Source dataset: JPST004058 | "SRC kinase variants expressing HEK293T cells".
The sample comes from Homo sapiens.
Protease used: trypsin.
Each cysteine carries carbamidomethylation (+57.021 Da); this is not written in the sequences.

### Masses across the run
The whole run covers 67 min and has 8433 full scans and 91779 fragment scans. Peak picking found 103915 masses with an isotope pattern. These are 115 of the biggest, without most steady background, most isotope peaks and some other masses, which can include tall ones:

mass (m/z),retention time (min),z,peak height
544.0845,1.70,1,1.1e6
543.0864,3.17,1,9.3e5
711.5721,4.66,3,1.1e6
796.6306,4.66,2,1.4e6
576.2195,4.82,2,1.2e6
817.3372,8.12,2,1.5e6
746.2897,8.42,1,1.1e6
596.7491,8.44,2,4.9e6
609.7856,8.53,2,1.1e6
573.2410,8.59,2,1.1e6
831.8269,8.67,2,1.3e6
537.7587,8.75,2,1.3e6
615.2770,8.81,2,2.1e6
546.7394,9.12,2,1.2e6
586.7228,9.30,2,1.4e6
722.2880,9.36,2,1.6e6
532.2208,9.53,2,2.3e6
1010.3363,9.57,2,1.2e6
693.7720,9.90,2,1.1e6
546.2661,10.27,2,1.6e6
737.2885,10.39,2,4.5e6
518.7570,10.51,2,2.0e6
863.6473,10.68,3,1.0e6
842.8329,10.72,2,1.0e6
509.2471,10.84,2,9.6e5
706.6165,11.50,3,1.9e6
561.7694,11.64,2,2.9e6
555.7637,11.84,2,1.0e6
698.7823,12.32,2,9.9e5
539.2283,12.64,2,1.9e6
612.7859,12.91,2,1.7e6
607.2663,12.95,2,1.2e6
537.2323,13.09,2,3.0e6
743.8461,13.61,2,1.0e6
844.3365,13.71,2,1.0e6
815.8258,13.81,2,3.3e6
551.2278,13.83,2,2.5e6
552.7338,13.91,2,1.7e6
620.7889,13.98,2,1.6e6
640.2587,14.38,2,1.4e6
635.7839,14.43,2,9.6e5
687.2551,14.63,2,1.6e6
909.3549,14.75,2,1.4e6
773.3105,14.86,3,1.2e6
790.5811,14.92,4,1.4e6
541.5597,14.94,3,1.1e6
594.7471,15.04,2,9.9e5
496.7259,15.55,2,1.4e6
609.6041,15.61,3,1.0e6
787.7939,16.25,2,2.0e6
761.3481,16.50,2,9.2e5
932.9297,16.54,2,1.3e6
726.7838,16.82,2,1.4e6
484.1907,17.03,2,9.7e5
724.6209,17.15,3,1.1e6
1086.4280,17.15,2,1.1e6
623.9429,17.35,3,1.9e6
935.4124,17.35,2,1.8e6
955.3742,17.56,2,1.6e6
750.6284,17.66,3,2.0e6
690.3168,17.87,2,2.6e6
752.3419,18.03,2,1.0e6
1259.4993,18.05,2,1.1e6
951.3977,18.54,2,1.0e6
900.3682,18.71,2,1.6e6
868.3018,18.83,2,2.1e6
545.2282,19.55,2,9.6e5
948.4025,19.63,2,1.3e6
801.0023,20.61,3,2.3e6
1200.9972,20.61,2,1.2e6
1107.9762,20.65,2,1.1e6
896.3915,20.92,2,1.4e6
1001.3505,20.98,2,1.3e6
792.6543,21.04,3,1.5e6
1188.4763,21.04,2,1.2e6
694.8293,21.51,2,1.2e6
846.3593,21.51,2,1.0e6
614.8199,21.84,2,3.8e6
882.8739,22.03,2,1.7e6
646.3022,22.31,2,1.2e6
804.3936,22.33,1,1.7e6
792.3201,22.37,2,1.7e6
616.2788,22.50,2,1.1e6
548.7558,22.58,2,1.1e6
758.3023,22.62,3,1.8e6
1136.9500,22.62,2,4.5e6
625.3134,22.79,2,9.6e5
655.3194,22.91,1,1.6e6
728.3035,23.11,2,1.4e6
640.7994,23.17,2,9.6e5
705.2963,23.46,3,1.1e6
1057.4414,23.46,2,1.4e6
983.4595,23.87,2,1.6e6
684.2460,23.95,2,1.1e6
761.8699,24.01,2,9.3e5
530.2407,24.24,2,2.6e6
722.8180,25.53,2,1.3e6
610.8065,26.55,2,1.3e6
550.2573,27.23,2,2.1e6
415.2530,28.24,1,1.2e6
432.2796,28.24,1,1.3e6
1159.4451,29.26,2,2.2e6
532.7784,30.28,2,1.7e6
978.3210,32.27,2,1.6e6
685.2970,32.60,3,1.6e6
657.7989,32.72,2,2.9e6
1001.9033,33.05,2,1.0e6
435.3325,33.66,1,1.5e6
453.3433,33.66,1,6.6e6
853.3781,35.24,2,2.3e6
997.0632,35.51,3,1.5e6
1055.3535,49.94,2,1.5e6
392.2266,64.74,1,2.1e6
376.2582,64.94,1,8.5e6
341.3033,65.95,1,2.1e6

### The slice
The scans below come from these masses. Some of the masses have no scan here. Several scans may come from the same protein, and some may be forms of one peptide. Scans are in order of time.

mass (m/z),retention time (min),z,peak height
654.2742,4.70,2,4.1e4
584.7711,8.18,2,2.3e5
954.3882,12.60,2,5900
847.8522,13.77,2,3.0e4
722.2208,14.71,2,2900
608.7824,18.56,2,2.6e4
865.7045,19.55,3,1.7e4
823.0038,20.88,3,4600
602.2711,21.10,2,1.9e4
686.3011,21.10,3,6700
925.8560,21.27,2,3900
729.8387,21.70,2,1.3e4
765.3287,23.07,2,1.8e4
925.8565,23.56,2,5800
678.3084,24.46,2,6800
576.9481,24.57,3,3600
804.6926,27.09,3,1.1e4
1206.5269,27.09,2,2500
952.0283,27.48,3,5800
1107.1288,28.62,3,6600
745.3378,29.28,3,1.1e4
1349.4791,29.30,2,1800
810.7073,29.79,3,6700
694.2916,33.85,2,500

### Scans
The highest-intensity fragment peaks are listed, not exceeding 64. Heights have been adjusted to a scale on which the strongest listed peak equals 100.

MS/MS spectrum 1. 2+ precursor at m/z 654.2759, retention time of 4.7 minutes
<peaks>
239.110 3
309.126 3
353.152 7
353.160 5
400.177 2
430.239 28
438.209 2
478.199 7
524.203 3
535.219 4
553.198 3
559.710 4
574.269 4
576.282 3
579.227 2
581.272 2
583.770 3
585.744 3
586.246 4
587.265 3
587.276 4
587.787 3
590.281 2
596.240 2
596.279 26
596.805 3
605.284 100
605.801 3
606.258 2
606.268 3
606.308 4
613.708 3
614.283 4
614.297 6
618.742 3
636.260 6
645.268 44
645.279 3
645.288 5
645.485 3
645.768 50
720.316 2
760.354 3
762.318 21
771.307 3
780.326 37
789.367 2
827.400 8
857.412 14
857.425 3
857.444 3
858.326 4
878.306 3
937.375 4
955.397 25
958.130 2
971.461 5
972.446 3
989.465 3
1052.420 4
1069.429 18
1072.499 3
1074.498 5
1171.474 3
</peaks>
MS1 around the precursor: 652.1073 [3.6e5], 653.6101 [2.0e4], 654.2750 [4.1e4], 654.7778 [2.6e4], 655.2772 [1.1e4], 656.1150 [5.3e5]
Leading candidate: HTNPSSSS[Phospho]PGTR - 80%; else HTNPSS[Phospho]SSPGTR - 10%; else HTNPSSS[Phospho]SPGTR - 5%
Too few site-determining ions to place the modification firmly.
Ions assigned, taking the likeliest candidate:
- 239.110: b2
- 353.160: b3
- 430.239: y4
- 478.199: y9(2+)
- 535.219: y10(2+)
- 579.227: y5-H2O
- 585.744: y11(2+)
- 605.284: p-H3PO4(2+)
- 606.268: b6-H2O
- 645.268: p-H2O(2+)
- 645.768: p-NH3(2+)
- 760.354: y8-H3PO4
- 771.307: y7
- 780.326: b8-H3PO4
- 857.412: y9-H3PO4
- 858.326: y8
- 878.306: b8
- 937.375: y9-H2O
- 955.397: y9
- 971.461: y10-H3PO4
- 1052.420: y10-NH3
- 1069.429: y10
- 1072.499: y11-H3PO4

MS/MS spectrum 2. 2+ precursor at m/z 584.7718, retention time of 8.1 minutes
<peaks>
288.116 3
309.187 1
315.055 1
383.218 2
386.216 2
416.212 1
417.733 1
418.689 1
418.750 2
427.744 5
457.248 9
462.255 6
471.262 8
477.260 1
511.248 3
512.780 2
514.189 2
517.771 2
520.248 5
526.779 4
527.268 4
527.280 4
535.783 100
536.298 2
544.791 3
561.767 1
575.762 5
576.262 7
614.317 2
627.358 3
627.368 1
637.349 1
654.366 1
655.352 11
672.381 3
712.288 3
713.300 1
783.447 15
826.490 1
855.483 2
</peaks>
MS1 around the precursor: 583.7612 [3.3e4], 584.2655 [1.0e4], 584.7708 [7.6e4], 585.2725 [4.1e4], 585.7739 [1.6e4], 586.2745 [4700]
Leading candidate: RTQAPTKAS[Phospho]E - 99%
Ions assigned:
- 288.116: y3-H3PO4
- 315.055: y2
- 383.218: b7-H2O(2+)
- 386.216: b3
- 416.212: y4-H3PO4
- 427.744: b8(2+)
- 457.248: b4
- 462.255: b9-H3PO4(2+)
- 511.248: b9(2+)
- 514.189: y4
- 535.783: p-H3PO4(2+)
- 536.298: b5-H2O
- 575.762: p-H2O(2+)
- 576.262: p-NH3(2+)
- 614.317: y6-H3PO4
- 627.358: a6
- 637.349: b6-H2O
- 655.352: b6
- 712.288: y6
- 783.447: b7

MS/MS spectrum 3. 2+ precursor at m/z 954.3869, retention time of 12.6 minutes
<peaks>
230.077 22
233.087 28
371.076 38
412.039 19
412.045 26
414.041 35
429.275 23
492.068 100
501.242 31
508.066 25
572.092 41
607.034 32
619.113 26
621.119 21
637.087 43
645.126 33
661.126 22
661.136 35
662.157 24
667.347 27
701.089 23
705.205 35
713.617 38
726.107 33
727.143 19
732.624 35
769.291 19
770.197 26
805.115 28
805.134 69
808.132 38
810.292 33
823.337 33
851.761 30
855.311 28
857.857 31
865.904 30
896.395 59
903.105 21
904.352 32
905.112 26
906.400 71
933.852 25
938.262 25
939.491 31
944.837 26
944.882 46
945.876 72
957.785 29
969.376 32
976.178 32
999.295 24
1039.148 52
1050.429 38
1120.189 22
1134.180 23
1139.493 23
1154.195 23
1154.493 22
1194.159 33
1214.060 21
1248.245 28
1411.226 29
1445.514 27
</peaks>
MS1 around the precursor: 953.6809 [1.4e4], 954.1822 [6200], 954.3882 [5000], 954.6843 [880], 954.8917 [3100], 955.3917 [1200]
Leading candidate: RQSS[Phospho]GSATNVAST[Phospho]PDNR - 20%; else RQS[Phospho]SGSATNVAST[Phospho]PDNR - 15%; else RQSSGS[Phospho]ATNVAST[Phospho]PDNR - 15%; else RQSS[Phospho]GSATNVAS[Phospho]TPDNR - 10%
Too few site-determining ions to place the modification firmly.
Ions assigned, taking the likeliest candidate:
- 501.242: y4
- 769.291: y6
- 945.876: p-NH3(2+)
- 969.376: b9
- 1050.429: b10-H2O
- 1139.493: b11
- 1154.493: y10

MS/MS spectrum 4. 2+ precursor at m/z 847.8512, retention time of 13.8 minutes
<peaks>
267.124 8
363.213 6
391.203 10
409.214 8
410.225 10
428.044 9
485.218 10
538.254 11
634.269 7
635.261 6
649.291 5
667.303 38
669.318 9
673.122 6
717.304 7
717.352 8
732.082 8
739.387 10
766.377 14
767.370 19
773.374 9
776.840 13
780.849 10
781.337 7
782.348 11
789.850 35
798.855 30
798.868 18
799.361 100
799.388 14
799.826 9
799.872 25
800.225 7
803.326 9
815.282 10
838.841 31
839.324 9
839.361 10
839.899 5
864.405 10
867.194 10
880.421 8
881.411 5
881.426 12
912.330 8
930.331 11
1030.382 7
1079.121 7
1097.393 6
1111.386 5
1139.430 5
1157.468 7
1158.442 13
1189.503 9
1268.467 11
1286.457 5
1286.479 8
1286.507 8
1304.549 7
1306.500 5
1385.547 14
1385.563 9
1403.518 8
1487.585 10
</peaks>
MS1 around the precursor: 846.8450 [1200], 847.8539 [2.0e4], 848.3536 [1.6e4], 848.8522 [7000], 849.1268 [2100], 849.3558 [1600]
Leading candidate: AHTVEEVNT[Phospho]DEDQK - 99%
Ions assigned:
- 391.203: b4-H2O
- 409.214: b4
- 538.254: b5
- 634.269: y5
- 649.291: b6-H2O
- 667.303: b6
- 717.304: y6-H3PO4
- 766.377: b7
- 798.855: p-H3PO4(2+)
- 803.326: y13-H2O(2+)
- 815.282: y6
- 838.841: p-H2O(2+)
- 839.324: p-NH3(2+)
- 880.421: b8
- 1139.430: y9-H2O
- 1158.442: b10-H2O
- 1268.467: y10-H2O
- 1286.479: y10
- 1385.547: y11
- 1403.518: b12-NH3

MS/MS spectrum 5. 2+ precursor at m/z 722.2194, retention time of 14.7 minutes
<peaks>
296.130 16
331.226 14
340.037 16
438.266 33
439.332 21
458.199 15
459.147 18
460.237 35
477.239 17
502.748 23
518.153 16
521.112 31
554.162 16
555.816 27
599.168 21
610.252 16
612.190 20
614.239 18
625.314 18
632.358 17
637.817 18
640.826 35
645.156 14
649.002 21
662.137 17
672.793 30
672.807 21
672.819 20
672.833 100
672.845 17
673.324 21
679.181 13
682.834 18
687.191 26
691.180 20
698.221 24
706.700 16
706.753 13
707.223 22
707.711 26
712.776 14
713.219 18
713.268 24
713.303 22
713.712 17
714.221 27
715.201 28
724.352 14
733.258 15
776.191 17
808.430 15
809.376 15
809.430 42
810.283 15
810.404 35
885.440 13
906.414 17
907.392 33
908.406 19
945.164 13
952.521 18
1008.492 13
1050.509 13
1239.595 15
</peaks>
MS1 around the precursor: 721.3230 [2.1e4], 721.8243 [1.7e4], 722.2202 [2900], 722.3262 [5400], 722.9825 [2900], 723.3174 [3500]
Leading candidate: none found

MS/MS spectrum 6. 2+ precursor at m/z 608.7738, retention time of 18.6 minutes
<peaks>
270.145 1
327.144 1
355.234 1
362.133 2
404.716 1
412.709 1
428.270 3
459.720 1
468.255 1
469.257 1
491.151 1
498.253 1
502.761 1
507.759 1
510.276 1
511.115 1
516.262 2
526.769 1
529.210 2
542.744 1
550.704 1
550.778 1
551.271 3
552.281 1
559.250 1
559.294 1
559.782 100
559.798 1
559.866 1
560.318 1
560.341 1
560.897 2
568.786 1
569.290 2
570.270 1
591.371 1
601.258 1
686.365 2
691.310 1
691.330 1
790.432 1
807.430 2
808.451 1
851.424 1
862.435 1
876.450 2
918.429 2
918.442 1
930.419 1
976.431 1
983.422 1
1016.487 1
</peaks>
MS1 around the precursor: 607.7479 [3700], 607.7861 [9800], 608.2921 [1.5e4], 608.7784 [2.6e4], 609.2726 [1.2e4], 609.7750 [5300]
Leading candidate: SLS[Phospho]YEEPRR - 85%
Ions assigned:
- 270.145: b3-H3PO4
- 428.270: y3
- 459.720: y7-H3PO4(2+)
- 516.262: y8-H3PO4(2+)
- 559.782: p-H3PO4(2+)
- 686.365: y5
- 918.442: y7-H3PO4

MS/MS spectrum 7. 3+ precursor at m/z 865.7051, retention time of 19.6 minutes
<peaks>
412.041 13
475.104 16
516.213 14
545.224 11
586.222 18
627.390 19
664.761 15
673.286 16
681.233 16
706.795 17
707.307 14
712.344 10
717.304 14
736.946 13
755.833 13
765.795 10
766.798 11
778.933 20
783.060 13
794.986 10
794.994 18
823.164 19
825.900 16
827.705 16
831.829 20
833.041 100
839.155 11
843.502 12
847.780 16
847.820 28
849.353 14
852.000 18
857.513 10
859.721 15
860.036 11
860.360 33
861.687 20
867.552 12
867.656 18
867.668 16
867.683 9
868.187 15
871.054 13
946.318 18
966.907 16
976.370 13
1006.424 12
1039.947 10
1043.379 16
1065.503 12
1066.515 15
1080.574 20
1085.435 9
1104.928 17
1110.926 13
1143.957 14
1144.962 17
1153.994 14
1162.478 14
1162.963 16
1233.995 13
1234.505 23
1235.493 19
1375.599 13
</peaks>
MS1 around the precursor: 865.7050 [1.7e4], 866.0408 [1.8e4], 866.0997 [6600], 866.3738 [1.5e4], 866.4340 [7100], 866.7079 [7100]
Leading candidate: KY[Phospho]QEDSDPERSDYEEQQLQK - 90%
Ions assigned:
- 664.761: b10(2+)
- 712.344: y11(2+)
- 765.795: b12(2+)
- 833.041: p-H3PO4(3+)
- 860.036: p-NH3(3+)
- 946.318: b7
- 976.370: b15(2+)
- 1039.947: y17-NH3(2+)
- 1043.379: b8
- 1065.503: y8
- 1066.515: y8 M+1
- 1233.995: y19(2+)
- 1234.505: y19(2+) M+1

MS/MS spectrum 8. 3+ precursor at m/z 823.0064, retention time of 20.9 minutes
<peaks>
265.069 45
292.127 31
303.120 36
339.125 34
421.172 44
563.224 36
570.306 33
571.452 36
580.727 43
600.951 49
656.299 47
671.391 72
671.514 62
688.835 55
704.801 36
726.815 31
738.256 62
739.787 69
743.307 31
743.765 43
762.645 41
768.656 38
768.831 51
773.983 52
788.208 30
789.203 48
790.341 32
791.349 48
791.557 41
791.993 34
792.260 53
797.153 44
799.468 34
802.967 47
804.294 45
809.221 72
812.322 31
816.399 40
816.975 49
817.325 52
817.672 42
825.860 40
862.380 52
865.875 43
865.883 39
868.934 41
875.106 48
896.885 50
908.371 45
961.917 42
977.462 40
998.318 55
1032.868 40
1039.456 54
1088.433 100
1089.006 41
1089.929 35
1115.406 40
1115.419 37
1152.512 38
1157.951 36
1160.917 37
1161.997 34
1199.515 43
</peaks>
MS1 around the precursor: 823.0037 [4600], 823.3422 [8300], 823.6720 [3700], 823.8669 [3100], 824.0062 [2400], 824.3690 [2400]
Leading candidate: YQEDSDPERS[Phospho]DYEEQQLQK - 35%; else YQEDSDPERSDY[Phospho]EEQQLQK - 20%
Too few site-determining ions to place the modification firmly.
Ions assigned, taking the likeliest candidate:
- 292.127: b2
- 421.172: b3
- 738.256: b6
- 790.341: p-H3PO4(3+)
- 816.399: y13-H3PO4(2+)
- 817.325: p-NH3(3+)
- 1039.456: y17-H3PO4(2+)
- 1088.433: y17(2+)

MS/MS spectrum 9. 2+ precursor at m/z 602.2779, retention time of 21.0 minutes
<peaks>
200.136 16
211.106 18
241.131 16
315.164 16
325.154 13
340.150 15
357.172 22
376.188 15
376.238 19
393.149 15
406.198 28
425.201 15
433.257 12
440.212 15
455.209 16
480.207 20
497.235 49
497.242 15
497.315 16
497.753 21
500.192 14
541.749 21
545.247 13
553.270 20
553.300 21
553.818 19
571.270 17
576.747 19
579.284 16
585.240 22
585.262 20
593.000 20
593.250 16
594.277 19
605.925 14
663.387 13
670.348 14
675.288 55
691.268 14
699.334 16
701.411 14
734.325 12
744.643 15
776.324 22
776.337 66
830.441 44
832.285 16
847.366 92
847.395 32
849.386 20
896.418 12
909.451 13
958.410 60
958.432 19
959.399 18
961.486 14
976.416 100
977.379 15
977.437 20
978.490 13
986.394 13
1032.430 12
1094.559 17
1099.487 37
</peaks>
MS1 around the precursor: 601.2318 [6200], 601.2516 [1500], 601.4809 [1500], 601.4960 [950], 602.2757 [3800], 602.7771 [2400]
Leading candidate: NLEATY[Phospho]GTVR - 98%
Ions assigned:
- 200.136: a2
- 211.106: b2-NH3
- 340.150: b3-NH3
- 357.172: b3
- 545.247: y9(2+)
- 675.288: y5
- 776.337: y6
- 847.366: y7
- 958.410: y8-H2O
- 959.399: y8-NH3
- 976.416: y8

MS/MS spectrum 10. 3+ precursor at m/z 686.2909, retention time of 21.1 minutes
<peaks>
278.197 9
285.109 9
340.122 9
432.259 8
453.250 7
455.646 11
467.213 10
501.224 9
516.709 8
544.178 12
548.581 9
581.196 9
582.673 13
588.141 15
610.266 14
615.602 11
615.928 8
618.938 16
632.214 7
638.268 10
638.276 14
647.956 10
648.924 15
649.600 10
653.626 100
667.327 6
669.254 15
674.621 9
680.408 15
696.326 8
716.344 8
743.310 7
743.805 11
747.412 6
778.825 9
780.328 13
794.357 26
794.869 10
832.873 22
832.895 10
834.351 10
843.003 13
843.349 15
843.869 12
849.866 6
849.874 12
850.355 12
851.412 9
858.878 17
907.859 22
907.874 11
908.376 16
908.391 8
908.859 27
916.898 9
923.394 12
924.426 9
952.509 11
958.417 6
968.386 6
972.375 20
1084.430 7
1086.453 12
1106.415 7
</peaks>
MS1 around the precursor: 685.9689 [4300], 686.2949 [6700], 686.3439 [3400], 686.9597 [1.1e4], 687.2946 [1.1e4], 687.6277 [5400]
Leading candidate: LEEEALHEYREDS[Phospho]NDK - 80%; else LEEEALHEY[Phospho]REDSNDK - 10%
Too few site-determining ions to place the modification firmly.
Ions assigned, taking the likeliest candidate:
- 467.213: b8-H2O(2+)
- 501.224: b4
- 653.626: p-H3PO4(3+)
- 667.327: b6-H2O
- 743.310: y11(2+)
- 743.805: y11(2+) M+1
- 778.825: y12(2+)
- 794.357: y13-H3PO4(2+)
- 834.351: y13-H2O(2+)
- 843.349: y13(2+)
- 858.878: y14-H3PO4(2+)
- 907.859: y14(2+)
- 923.394: y15-H3PO4(2+)
- 972.375: y15(2+)
- 1106.415: y8

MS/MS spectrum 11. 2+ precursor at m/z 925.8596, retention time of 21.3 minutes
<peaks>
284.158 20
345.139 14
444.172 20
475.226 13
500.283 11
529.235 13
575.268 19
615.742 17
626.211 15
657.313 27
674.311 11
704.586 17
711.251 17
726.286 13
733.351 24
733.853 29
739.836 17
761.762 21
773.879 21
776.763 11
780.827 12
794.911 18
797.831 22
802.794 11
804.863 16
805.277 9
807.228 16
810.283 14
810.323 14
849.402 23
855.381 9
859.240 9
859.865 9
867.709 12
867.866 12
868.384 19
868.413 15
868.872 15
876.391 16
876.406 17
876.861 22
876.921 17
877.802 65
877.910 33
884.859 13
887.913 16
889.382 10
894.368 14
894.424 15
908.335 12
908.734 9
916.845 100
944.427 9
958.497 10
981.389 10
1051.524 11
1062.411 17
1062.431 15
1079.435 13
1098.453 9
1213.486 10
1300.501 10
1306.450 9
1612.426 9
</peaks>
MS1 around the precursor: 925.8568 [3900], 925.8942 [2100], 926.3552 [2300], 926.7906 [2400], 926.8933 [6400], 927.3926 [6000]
Leading candidate: QLSESESS[Phospho]LEM[Oxidation]DDER - 45%; else QLSESES[Phospho]SLEM[Oxidation]DDER - 40%
Too few site-determining ions to place the modification firmly.
Ions assigned, taking the likeliest candidate:
- 674.311: b6
- 761.762: y12(2+)
- 805.277: y13(2+)
- 810.283: y6
- 876.861: p-H3PO4(2+)
- 916.845: p-H2O(2+)
- 1079.435: y9-H3PO4
- 1306.450: y10

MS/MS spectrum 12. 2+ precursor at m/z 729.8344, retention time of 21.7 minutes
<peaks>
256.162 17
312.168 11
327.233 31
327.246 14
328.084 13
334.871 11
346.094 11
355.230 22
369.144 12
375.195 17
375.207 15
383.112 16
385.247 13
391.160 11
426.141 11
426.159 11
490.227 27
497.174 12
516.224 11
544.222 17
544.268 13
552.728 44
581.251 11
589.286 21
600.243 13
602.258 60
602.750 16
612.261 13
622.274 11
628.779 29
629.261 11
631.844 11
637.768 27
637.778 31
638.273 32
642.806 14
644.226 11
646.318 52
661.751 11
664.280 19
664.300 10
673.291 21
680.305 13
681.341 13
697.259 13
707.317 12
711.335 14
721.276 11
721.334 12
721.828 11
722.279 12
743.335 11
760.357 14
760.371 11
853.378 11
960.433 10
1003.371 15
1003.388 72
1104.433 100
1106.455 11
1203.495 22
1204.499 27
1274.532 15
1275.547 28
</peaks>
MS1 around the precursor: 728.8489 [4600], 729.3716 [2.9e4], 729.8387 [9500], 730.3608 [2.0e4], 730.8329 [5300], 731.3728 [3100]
Leading candidate: LAAVTY[Phospho]NGVDNNK - 99%
Ions assigned:
- 256.162: b3
- 355.230: b4
- 375.195: y3
- 490.227: y4
- 552.728: y9(2+)
- 589.286: y5
- 602.258: y10(2+)
- 628.779: y11-H2O(2+)
- 629.261: y11-NH3(2+)
- 637.778: y11(2+)
- 638.273: y11(2+) M+1
- 646.318: y6
- 664.280: y12-H2O(2+)
- 673.291: y12(2+)
- 721.334: p-NH3(2+)
- 743.335: y7-NH3
- 760.357: y7
- 1003.388: y8
- 1104.433: y9
- 1203.495: y10
- 1204.499: y10 M+1
- 1274.532: y11

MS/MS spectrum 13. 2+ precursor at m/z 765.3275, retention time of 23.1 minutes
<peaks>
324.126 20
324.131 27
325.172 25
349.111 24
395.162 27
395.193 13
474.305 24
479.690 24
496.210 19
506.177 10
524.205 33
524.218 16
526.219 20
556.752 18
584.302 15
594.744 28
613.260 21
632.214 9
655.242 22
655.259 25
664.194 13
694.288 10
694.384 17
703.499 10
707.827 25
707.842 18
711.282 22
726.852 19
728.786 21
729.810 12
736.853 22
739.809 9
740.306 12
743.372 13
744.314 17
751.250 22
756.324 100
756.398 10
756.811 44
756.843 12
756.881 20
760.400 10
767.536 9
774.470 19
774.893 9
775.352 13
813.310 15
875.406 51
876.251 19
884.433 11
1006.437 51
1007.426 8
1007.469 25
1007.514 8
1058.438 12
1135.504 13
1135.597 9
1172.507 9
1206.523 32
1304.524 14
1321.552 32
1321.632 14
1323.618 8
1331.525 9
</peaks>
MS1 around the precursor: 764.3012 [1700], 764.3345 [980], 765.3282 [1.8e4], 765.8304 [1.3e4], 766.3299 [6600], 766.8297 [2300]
Leading candidate: HADAEMTGY[Phospho]VVTR - 99%
Ions assigned:
- 324.131: b3
- 395.162: b4
- 474.305: y4
- 524.205: b5
- 655.242: b6
- 756.324: p-H2O(2+)
- 756.811: p-NH3(2+)
- 813.310: b8
- 875.406: y7
- 1006.437: y8
- 1135.504: y9
- 1206.523: y10
- 1304.524: y11-NH3
- 1321.552: y11

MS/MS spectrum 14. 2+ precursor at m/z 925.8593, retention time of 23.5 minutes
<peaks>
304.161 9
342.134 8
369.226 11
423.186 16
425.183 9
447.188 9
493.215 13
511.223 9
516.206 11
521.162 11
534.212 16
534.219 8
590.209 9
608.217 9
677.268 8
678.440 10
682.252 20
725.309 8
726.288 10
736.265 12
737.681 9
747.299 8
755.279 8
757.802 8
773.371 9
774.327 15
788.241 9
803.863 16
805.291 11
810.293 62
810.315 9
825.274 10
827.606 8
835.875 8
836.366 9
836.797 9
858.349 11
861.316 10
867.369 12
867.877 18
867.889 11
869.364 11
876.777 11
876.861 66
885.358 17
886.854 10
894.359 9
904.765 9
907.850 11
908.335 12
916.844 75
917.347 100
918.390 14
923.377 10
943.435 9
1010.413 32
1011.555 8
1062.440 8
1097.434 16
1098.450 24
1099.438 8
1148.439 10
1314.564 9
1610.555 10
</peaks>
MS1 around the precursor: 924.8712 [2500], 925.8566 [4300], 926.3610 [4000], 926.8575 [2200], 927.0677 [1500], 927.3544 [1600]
Leading candidate: QLS[Phospho]ESESSLEM[Oxidation]DDER - 60%; else QLSES[Phospho]ESSLEM[Oxidation]DDER - 35%
Too few site-determining ions to place the modification firmly.
Ions assigned, taking the likeliest candidate:
- 304.161: y2
- 516.206: y4-H2O
- 521.162: b4-NH3
- 534.212: y4
- 736.265: b6-H2O
- 805.291: y13(2+)
- 810.293: y6
- 876.861: p-H3PO4(2+)
- 916.844: p-H2O(2+)
- 917.347: p-NH3(2+)
- 923.377: y7
- 943.435: b9-H3PO4
- 1010.413: y8
- 1097.434: y9

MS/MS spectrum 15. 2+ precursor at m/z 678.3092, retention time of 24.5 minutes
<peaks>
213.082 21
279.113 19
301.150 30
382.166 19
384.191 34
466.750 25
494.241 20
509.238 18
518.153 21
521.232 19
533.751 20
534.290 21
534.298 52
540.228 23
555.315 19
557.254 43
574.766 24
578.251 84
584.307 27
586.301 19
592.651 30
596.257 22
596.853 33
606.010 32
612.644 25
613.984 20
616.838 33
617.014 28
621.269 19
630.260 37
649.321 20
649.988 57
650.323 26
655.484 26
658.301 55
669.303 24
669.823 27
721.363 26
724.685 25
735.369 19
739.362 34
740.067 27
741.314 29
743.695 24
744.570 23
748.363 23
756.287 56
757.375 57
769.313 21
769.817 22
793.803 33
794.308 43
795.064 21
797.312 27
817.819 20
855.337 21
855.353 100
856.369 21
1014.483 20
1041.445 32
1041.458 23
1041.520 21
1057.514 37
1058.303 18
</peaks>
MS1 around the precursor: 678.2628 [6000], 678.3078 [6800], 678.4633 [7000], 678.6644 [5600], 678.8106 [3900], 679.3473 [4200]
Leading candidate: SLNSVVTS[Phospho]EPDK - 85%
Ions assigned:
- 301.150: int NSV
- 384.191: b4-H2O
- 521.232: y9(2+)
- 557.254: y5-H3PO4
- 578.251: y10(2+)
- 658.301: y6-H3PO4
- 669.303: p-H2O(2+)
- 756.287: y6
- 757.375: y7-H3PO4
- 855.353: y7
- 1041.445: y9
- 1057.514: y10-H3PO4

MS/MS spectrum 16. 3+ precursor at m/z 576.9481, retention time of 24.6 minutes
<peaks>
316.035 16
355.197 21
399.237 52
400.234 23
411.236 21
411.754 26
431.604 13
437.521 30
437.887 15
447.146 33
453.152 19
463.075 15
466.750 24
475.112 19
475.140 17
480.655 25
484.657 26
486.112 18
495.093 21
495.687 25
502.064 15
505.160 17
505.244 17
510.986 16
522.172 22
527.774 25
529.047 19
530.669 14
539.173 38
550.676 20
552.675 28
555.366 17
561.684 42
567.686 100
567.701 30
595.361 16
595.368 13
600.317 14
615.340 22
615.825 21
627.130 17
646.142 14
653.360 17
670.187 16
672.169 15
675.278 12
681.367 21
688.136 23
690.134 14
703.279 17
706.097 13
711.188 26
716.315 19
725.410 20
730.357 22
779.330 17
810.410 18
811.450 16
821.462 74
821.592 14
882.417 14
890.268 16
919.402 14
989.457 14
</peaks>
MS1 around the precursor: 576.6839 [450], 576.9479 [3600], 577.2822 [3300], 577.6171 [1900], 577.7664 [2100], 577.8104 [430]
Leading candidate: DTGKT[Phospho]PVEPEVAIHR - 85%
Ions assigned:
- 411.236: y7(2+)
- 466.750: y8-H2O(2+)
- 595.368: y5
- 615.340: y11-H3PO4(2+)
- 681.367: b7-H3PO4
- 779.330: b7
- 810.410: b8-H3PO4
- 821.462: y7

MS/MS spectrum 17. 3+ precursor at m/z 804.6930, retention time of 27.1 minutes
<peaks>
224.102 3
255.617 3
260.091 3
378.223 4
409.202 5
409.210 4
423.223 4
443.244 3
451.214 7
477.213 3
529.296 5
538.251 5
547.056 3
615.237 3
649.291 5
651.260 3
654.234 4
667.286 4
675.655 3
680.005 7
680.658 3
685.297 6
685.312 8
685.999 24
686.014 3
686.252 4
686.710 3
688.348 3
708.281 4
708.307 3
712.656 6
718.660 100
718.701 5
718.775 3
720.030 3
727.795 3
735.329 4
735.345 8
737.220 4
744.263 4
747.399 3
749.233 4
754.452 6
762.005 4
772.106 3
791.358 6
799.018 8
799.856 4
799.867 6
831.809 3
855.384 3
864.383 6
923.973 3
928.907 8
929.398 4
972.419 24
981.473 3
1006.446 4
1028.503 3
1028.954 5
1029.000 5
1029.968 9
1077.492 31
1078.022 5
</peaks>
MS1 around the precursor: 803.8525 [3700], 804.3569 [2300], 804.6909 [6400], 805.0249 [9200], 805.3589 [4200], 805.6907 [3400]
Leading candidate: EEPLSEEEPCTSTAIAS[Phospho]PEKK - 85%
Ions assigned:
- 451.214: b4-H2O
- 538.251: b5-H2O
- 667.286: b6-H2O
- 685.297: b6
- 718.660: y19(3+)
- 735.345: y13(2+)
- 754.452: y7-H3PO4
- 791.358: y14-NH3(2+)
- 799.018: p-NH3(3+)
- 799.856: y14(2+)
- 855.384: y15-H2O(2+)
- 864.383: y15(2+)
- 928.907: y16(2+)
- 972.419: y17(2+)
- 1028.503: y19-H3PO4(2+)
- 1028.954: y18(2+)
- 1029.000: y19-H3PO4(2+) M+1
- 1077.492: y19(2+)

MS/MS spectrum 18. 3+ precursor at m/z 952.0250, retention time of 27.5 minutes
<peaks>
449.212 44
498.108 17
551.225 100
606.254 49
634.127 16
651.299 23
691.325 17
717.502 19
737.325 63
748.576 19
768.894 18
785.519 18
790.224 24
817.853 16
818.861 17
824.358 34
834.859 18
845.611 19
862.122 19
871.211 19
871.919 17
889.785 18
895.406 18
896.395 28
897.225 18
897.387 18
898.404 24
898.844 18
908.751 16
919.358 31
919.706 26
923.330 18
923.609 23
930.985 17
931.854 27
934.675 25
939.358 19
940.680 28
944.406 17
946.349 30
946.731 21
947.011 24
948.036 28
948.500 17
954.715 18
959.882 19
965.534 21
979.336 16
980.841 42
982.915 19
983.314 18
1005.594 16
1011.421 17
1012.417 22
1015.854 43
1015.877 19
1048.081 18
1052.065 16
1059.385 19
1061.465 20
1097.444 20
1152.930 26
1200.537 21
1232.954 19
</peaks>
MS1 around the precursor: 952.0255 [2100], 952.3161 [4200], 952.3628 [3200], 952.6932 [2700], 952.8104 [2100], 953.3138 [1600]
Leading candidate: RYEPYGMY[Phospho]SDDDANSDASSVCSER - 50%; else RYEPYGMYS[Phospho]DDDANSDASSVCSER - 30%
Too few site-determining ions to place the modification firmly.
Ions assigned, taking the likeliest candidate:
- 449.212: b3
- 551.225: y4
- 606.254: y11(2+)
- 691.325: b5-H2O
- 737.325: y6
- 824.358: y7
- 895.406: y8
- 897.387: b7
- 919.358: p-H3PO4(3+)
- 946.349: p-NH3(3+)
- 979.336: y17(2+)
- 1015.854: b17(2+)
- 1059.385: b18(2+)
- 1097.444: y10

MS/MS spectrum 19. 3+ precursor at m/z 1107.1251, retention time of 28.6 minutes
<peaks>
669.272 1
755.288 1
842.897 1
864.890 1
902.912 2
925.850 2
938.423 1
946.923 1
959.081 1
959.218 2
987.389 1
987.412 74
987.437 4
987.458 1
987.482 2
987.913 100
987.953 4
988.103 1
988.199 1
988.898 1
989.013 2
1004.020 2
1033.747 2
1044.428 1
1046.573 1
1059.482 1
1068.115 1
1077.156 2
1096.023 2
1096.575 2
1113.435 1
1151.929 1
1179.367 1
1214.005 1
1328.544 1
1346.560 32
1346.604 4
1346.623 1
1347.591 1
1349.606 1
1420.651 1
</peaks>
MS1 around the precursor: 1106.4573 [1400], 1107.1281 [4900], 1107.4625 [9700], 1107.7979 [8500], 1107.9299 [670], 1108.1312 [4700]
Leading candidate: no confident match

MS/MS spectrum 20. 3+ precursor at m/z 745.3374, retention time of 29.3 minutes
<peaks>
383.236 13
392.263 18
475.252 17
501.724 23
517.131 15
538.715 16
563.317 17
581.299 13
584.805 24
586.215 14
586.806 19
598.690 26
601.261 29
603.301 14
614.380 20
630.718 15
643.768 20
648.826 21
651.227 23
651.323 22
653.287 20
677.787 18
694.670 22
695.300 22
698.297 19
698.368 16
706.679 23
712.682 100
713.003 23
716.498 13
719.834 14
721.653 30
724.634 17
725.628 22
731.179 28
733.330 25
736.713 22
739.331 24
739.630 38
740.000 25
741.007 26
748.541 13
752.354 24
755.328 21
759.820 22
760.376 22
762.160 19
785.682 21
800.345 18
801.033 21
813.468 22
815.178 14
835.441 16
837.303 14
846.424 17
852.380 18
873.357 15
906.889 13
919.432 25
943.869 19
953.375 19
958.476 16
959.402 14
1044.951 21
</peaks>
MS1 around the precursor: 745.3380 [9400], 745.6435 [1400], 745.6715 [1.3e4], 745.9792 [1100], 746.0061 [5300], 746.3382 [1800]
Leading candidate: VSITSEVESTSNS[Phospho]PSSSSLQK - 15%; else VSITSEVESTSNSPS[Phospho]SSSLQK - 10%; else VSITSEVESTSNSPSS[Phospho]SSLQK - 10%; else VSITSEVESTSNSPSSS[Phospho]SLQK - 5%
Too few site-determining ions to place the modification firmly.
Ions assigned, taking the likeliest candidate:
- 383.236: b4-H2O
- 601.261: y11(2+)
- 695.300: y13(2+)
- 698.368: b7-H2O
- 712.682: p-H3PO4(3+)
- 739.331: p-H2O(3+)
- 759.820: y14(2+)
- 760.376: y15-H3PO4(2+)
- 800.345: y15-H2O(2+)
- 959.402: y18-NH3(2+)

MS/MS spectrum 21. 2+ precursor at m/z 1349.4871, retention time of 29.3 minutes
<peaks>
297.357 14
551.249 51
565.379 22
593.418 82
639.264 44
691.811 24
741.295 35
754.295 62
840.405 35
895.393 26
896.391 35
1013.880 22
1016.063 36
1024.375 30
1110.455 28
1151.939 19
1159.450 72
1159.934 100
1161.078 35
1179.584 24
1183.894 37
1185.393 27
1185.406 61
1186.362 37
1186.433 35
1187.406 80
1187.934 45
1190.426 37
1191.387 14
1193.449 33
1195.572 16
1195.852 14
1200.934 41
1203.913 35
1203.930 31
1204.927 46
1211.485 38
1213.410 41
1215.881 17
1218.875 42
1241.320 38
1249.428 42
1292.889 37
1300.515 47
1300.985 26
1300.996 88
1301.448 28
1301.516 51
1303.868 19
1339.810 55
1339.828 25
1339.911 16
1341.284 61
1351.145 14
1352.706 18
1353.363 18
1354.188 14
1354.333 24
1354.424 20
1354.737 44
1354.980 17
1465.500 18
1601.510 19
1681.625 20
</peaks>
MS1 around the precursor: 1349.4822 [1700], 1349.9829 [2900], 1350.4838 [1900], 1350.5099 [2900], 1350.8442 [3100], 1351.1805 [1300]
Leading candidate: YEPYGMY[Phospho]SDDDANSDASSVCSER - 40%; else YEPYGMYS[Phospho]DDDANSDASSVCSER - 10%
Too few site-determining ions to place the modification firmly.
Ions assigned, taking the likeliest candidate:
- 741.295: b6
- 895.393: y8
- 1186.362: b9
- 1211.485: y11
- 1300.515: p-H3PO4(2+)
- 1601.510: b13

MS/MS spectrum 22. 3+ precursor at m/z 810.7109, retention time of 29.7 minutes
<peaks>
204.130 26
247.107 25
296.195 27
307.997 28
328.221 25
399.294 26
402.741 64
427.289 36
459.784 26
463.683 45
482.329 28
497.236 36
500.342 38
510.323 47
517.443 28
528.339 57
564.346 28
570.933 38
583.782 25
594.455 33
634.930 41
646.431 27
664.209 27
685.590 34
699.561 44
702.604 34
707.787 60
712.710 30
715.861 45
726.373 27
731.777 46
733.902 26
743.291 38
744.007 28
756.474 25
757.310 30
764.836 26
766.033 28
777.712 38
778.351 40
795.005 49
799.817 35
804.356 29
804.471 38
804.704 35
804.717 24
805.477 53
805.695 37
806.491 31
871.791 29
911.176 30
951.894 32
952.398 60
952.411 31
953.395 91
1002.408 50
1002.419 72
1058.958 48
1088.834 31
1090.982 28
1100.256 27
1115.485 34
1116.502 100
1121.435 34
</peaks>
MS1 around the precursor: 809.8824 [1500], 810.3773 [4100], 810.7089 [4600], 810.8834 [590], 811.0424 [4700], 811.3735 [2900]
Leading candidate: VTLLTPAGATGSGGGTSGDSS[Phospho]KGEDK - 20%; else VTLLTPAGATGSGGGTSGDS[Phospho]SKGEDK - 15%; else VTLLTPAGATGSGGGTS[Phospho]GDSSKGEDK - 10%; else VTLLTPAGATGS[Phospho]GGGTSGDSSKGEDK - 5%
Too few site-determining ions to place the modification firmly.
Ions assigned, taking the likeliest candidate:
- 296.195: b3-H2O
- 399.294: a4
- 427.289: b4
- 500.342: a5
- 510.323: b5-H2O
- 528.339: b5
- 743.291: y6
- 804.704: p-H2O(3+)
- 806.491: b9-H2O
- 951.894: y21(2+)
- 952.398: y21(2+) M+1
- 1002.408: y22(2+)
- 1058.958: y23(2+)
- 1115.485: y24(2+)

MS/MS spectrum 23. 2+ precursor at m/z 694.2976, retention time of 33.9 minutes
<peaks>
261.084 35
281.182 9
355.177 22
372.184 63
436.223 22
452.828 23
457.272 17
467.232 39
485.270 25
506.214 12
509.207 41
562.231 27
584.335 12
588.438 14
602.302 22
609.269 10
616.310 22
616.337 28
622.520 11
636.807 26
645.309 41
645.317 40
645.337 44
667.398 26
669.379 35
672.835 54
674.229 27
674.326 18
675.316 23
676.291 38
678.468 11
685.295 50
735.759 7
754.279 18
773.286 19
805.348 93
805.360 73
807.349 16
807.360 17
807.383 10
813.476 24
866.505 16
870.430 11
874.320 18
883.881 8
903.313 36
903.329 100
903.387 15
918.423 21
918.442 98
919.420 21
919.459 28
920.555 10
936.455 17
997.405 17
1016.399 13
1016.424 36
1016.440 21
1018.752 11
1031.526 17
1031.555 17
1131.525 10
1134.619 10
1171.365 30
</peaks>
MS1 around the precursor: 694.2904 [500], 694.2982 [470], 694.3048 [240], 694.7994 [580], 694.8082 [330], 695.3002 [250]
Leading candidate: NGSLLMVS[Phospho]DSER - 95%
Ions assigned:
- 372.184: b4
- 457.272: a5
- 485.270: b5
- 506.214: y4
- 616.310: b6
- 645.309: p-H3PO4(2+)
- 685.295: p-H2O(2+)
- 754.279: y6-H2O
- 805.348: y7-H3PO4
- 903.329: y7
- 918.442: y8-H3PO4
- 997.405: b9
- 1016.399: y8
- 1031.526: y9-H3PO4

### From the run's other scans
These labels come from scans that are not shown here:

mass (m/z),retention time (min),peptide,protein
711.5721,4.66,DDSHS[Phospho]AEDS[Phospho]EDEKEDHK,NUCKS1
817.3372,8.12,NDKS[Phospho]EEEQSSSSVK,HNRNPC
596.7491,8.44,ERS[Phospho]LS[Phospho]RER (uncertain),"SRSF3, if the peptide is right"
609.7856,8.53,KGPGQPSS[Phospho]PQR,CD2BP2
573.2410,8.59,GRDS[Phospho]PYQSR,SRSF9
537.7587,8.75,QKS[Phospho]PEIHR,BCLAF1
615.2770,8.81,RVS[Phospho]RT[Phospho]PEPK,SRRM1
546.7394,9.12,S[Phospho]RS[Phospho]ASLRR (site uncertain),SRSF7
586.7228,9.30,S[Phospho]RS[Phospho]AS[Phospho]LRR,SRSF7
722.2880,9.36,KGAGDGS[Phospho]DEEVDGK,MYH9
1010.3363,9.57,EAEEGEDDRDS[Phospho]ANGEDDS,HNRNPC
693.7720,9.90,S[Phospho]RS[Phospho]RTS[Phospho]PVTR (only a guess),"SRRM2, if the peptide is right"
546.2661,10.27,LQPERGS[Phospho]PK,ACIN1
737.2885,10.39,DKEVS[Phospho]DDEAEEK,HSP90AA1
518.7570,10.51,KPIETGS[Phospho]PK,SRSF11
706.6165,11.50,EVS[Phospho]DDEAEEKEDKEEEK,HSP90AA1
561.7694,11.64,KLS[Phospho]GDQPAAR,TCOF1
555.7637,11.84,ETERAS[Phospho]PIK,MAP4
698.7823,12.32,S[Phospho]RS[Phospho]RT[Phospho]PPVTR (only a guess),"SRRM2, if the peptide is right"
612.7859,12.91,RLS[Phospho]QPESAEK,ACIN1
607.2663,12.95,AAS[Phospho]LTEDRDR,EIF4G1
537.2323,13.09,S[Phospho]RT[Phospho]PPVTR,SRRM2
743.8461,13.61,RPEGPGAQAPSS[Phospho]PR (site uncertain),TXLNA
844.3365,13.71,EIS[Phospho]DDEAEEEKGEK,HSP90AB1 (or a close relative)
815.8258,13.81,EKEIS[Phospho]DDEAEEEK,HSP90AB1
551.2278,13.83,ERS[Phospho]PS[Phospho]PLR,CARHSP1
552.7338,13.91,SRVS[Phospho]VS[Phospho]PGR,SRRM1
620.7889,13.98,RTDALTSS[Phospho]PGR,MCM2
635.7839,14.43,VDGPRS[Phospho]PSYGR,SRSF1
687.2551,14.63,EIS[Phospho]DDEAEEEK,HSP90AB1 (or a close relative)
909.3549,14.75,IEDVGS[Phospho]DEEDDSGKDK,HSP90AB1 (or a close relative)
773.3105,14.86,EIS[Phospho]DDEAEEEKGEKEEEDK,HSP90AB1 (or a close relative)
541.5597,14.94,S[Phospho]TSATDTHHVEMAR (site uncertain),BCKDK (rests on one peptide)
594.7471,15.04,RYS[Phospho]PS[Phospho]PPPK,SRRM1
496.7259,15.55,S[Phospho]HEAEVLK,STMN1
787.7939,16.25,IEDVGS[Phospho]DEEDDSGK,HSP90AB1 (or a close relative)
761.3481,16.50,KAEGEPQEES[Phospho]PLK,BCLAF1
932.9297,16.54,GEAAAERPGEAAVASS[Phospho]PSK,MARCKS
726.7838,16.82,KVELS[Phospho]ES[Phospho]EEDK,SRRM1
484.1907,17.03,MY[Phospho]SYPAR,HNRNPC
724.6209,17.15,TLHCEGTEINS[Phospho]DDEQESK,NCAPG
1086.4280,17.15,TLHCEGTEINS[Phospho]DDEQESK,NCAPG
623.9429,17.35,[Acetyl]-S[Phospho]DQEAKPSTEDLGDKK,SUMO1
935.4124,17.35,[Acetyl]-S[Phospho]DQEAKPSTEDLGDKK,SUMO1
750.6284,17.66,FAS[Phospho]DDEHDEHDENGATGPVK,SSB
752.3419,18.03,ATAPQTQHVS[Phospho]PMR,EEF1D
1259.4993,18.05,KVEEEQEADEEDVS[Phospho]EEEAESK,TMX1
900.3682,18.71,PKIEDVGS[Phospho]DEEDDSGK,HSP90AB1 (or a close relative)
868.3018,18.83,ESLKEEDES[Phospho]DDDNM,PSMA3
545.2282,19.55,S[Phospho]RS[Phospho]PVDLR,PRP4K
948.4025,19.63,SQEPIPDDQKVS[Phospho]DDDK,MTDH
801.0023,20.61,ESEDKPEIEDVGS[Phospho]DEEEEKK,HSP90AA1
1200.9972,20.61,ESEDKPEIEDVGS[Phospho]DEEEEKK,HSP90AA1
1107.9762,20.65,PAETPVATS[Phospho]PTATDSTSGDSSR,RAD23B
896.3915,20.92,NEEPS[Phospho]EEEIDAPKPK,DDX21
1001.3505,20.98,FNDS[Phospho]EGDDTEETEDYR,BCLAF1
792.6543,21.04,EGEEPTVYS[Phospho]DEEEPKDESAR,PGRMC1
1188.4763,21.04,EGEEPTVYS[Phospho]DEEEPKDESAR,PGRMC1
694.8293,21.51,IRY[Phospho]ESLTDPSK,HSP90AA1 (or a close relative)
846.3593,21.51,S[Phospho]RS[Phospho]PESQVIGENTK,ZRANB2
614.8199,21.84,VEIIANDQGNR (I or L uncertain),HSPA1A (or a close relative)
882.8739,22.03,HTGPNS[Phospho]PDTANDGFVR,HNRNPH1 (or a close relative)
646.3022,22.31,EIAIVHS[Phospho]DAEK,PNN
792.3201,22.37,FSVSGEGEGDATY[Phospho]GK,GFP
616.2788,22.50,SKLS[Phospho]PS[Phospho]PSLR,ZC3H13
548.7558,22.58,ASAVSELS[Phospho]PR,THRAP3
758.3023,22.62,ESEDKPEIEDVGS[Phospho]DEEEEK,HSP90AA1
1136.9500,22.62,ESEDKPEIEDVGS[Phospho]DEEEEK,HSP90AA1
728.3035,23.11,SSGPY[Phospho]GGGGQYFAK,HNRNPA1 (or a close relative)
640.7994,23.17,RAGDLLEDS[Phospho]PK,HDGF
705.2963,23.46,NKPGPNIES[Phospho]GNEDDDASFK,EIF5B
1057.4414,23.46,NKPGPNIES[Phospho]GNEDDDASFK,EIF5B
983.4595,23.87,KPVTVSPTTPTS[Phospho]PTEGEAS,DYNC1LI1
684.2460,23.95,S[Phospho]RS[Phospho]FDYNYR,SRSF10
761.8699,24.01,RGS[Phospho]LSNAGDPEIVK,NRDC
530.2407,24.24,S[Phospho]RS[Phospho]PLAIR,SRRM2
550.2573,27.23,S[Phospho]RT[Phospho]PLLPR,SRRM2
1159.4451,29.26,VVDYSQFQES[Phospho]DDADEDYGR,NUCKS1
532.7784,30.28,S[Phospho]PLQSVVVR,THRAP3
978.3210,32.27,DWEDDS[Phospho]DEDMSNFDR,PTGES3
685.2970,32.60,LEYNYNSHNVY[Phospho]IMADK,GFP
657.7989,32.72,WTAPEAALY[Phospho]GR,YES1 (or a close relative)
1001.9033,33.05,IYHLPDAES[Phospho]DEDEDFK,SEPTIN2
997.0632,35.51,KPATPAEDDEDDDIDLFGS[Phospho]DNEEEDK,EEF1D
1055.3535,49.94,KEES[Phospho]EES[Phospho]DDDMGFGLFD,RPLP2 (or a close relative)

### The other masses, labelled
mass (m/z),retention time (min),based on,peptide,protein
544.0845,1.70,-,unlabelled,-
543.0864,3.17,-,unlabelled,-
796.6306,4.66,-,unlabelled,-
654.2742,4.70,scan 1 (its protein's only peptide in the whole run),HTNPSSSS[Phospho]PGTR (site uncertain),TGFBRAP1 (rests on one peptide)
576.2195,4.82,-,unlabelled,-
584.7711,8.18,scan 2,RTQAPTKAS[Phospho]E,RPL29
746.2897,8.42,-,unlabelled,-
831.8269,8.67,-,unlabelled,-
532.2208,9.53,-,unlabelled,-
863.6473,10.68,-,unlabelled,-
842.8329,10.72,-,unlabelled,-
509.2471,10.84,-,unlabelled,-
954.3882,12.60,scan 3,RQSS[Phospho]GSATNVAST[Phospho]PDNR (only a guess),"CLASP1, if the peptide is right"
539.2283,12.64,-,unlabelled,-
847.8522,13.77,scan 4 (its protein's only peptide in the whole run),AHTVEEVNT[Phospho]DEDQK,TIPIN (rests on one peptide)
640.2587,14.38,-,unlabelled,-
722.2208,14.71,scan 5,unlabelled,-
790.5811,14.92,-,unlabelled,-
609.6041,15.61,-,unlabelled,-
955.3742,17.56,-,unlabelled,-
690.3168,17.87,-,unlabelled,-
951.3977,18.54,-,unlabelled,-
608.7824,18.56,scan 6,SLS[Phospho]YEEPRR,DCP1B
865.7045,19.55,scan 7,KY[Phospho]QEDSDPERSDYEEQQLQK,ALKBH5
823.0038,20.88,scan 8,YQEDSDPERS[Phospho]DYEEQQLQK (only a guess),"ALKBH5, if the peptide is right"
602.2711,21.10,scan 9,NLEATY[Phospho]GTVR,ANKRD26
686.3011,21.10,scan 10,LEEEALHEYREDS[Phospho]NDK (site uncertain),ANKRD11
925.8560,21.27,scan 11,QLSESESS[Phospho]LEM[Oxidation]DDER (site uncertain),CCDC6
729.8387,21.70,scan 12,LAAVTY[Phospho]NGVDNNK,SEPTIN7
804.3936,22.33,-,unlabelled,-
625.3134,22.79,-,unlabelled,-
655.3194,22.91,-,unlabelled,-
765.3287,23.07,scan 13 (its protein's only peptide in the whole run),HADAEMTGY[Phospho]VVTR,MAPK13 (rests on one peptide)
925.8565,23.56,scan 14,QLS[Phospho]ESESSLEM[Oxidation]DDER (site uncertain),CCDC6
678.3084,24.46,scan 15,SLNSVVTS[Phospho]EPDK,ATP7A
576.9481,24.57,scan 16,DTGKT[Phospho]PVEPEVAIHR,RPS20
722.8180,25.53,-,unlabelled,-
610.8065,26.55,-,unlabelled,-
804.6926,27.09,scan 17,EEPLSEEEPCTSTAIAS[Phospho]PEKK,NOP58
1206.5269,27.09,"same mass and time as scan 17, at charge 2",EEPLSEEEPCTSTAIAS[Phospho]PEKK,NOP58
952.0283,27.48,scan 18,RYEPYGMY[Phospho]SDDDANSDASSVCSER (uncertain),"CLASP1, if the peptide is right"
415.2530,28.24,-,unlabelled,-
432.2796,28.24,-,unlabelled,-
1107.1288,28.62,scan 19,unlabelled,-
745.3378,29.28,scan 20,VSITSEVESTSNS[Phospho]PSSSSLQK (only a guess),"ATP7A, if the peptide is right"
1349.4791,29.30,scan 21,YEPYGMY[Phospho]SDDDANSDASSVCSER (only a guess),"CLASP1, if the peptide is right"
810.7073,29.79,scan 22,VTLLTPAGATGSGGGTSGDSS[Phospho]KGEDK (only a guess),"UPF3B, if the peptide is right"
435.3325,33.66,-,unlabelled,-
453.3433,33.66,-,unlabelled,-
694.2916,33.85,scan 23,NGSLLMVS[Phospho]DSER,MIS18BP1
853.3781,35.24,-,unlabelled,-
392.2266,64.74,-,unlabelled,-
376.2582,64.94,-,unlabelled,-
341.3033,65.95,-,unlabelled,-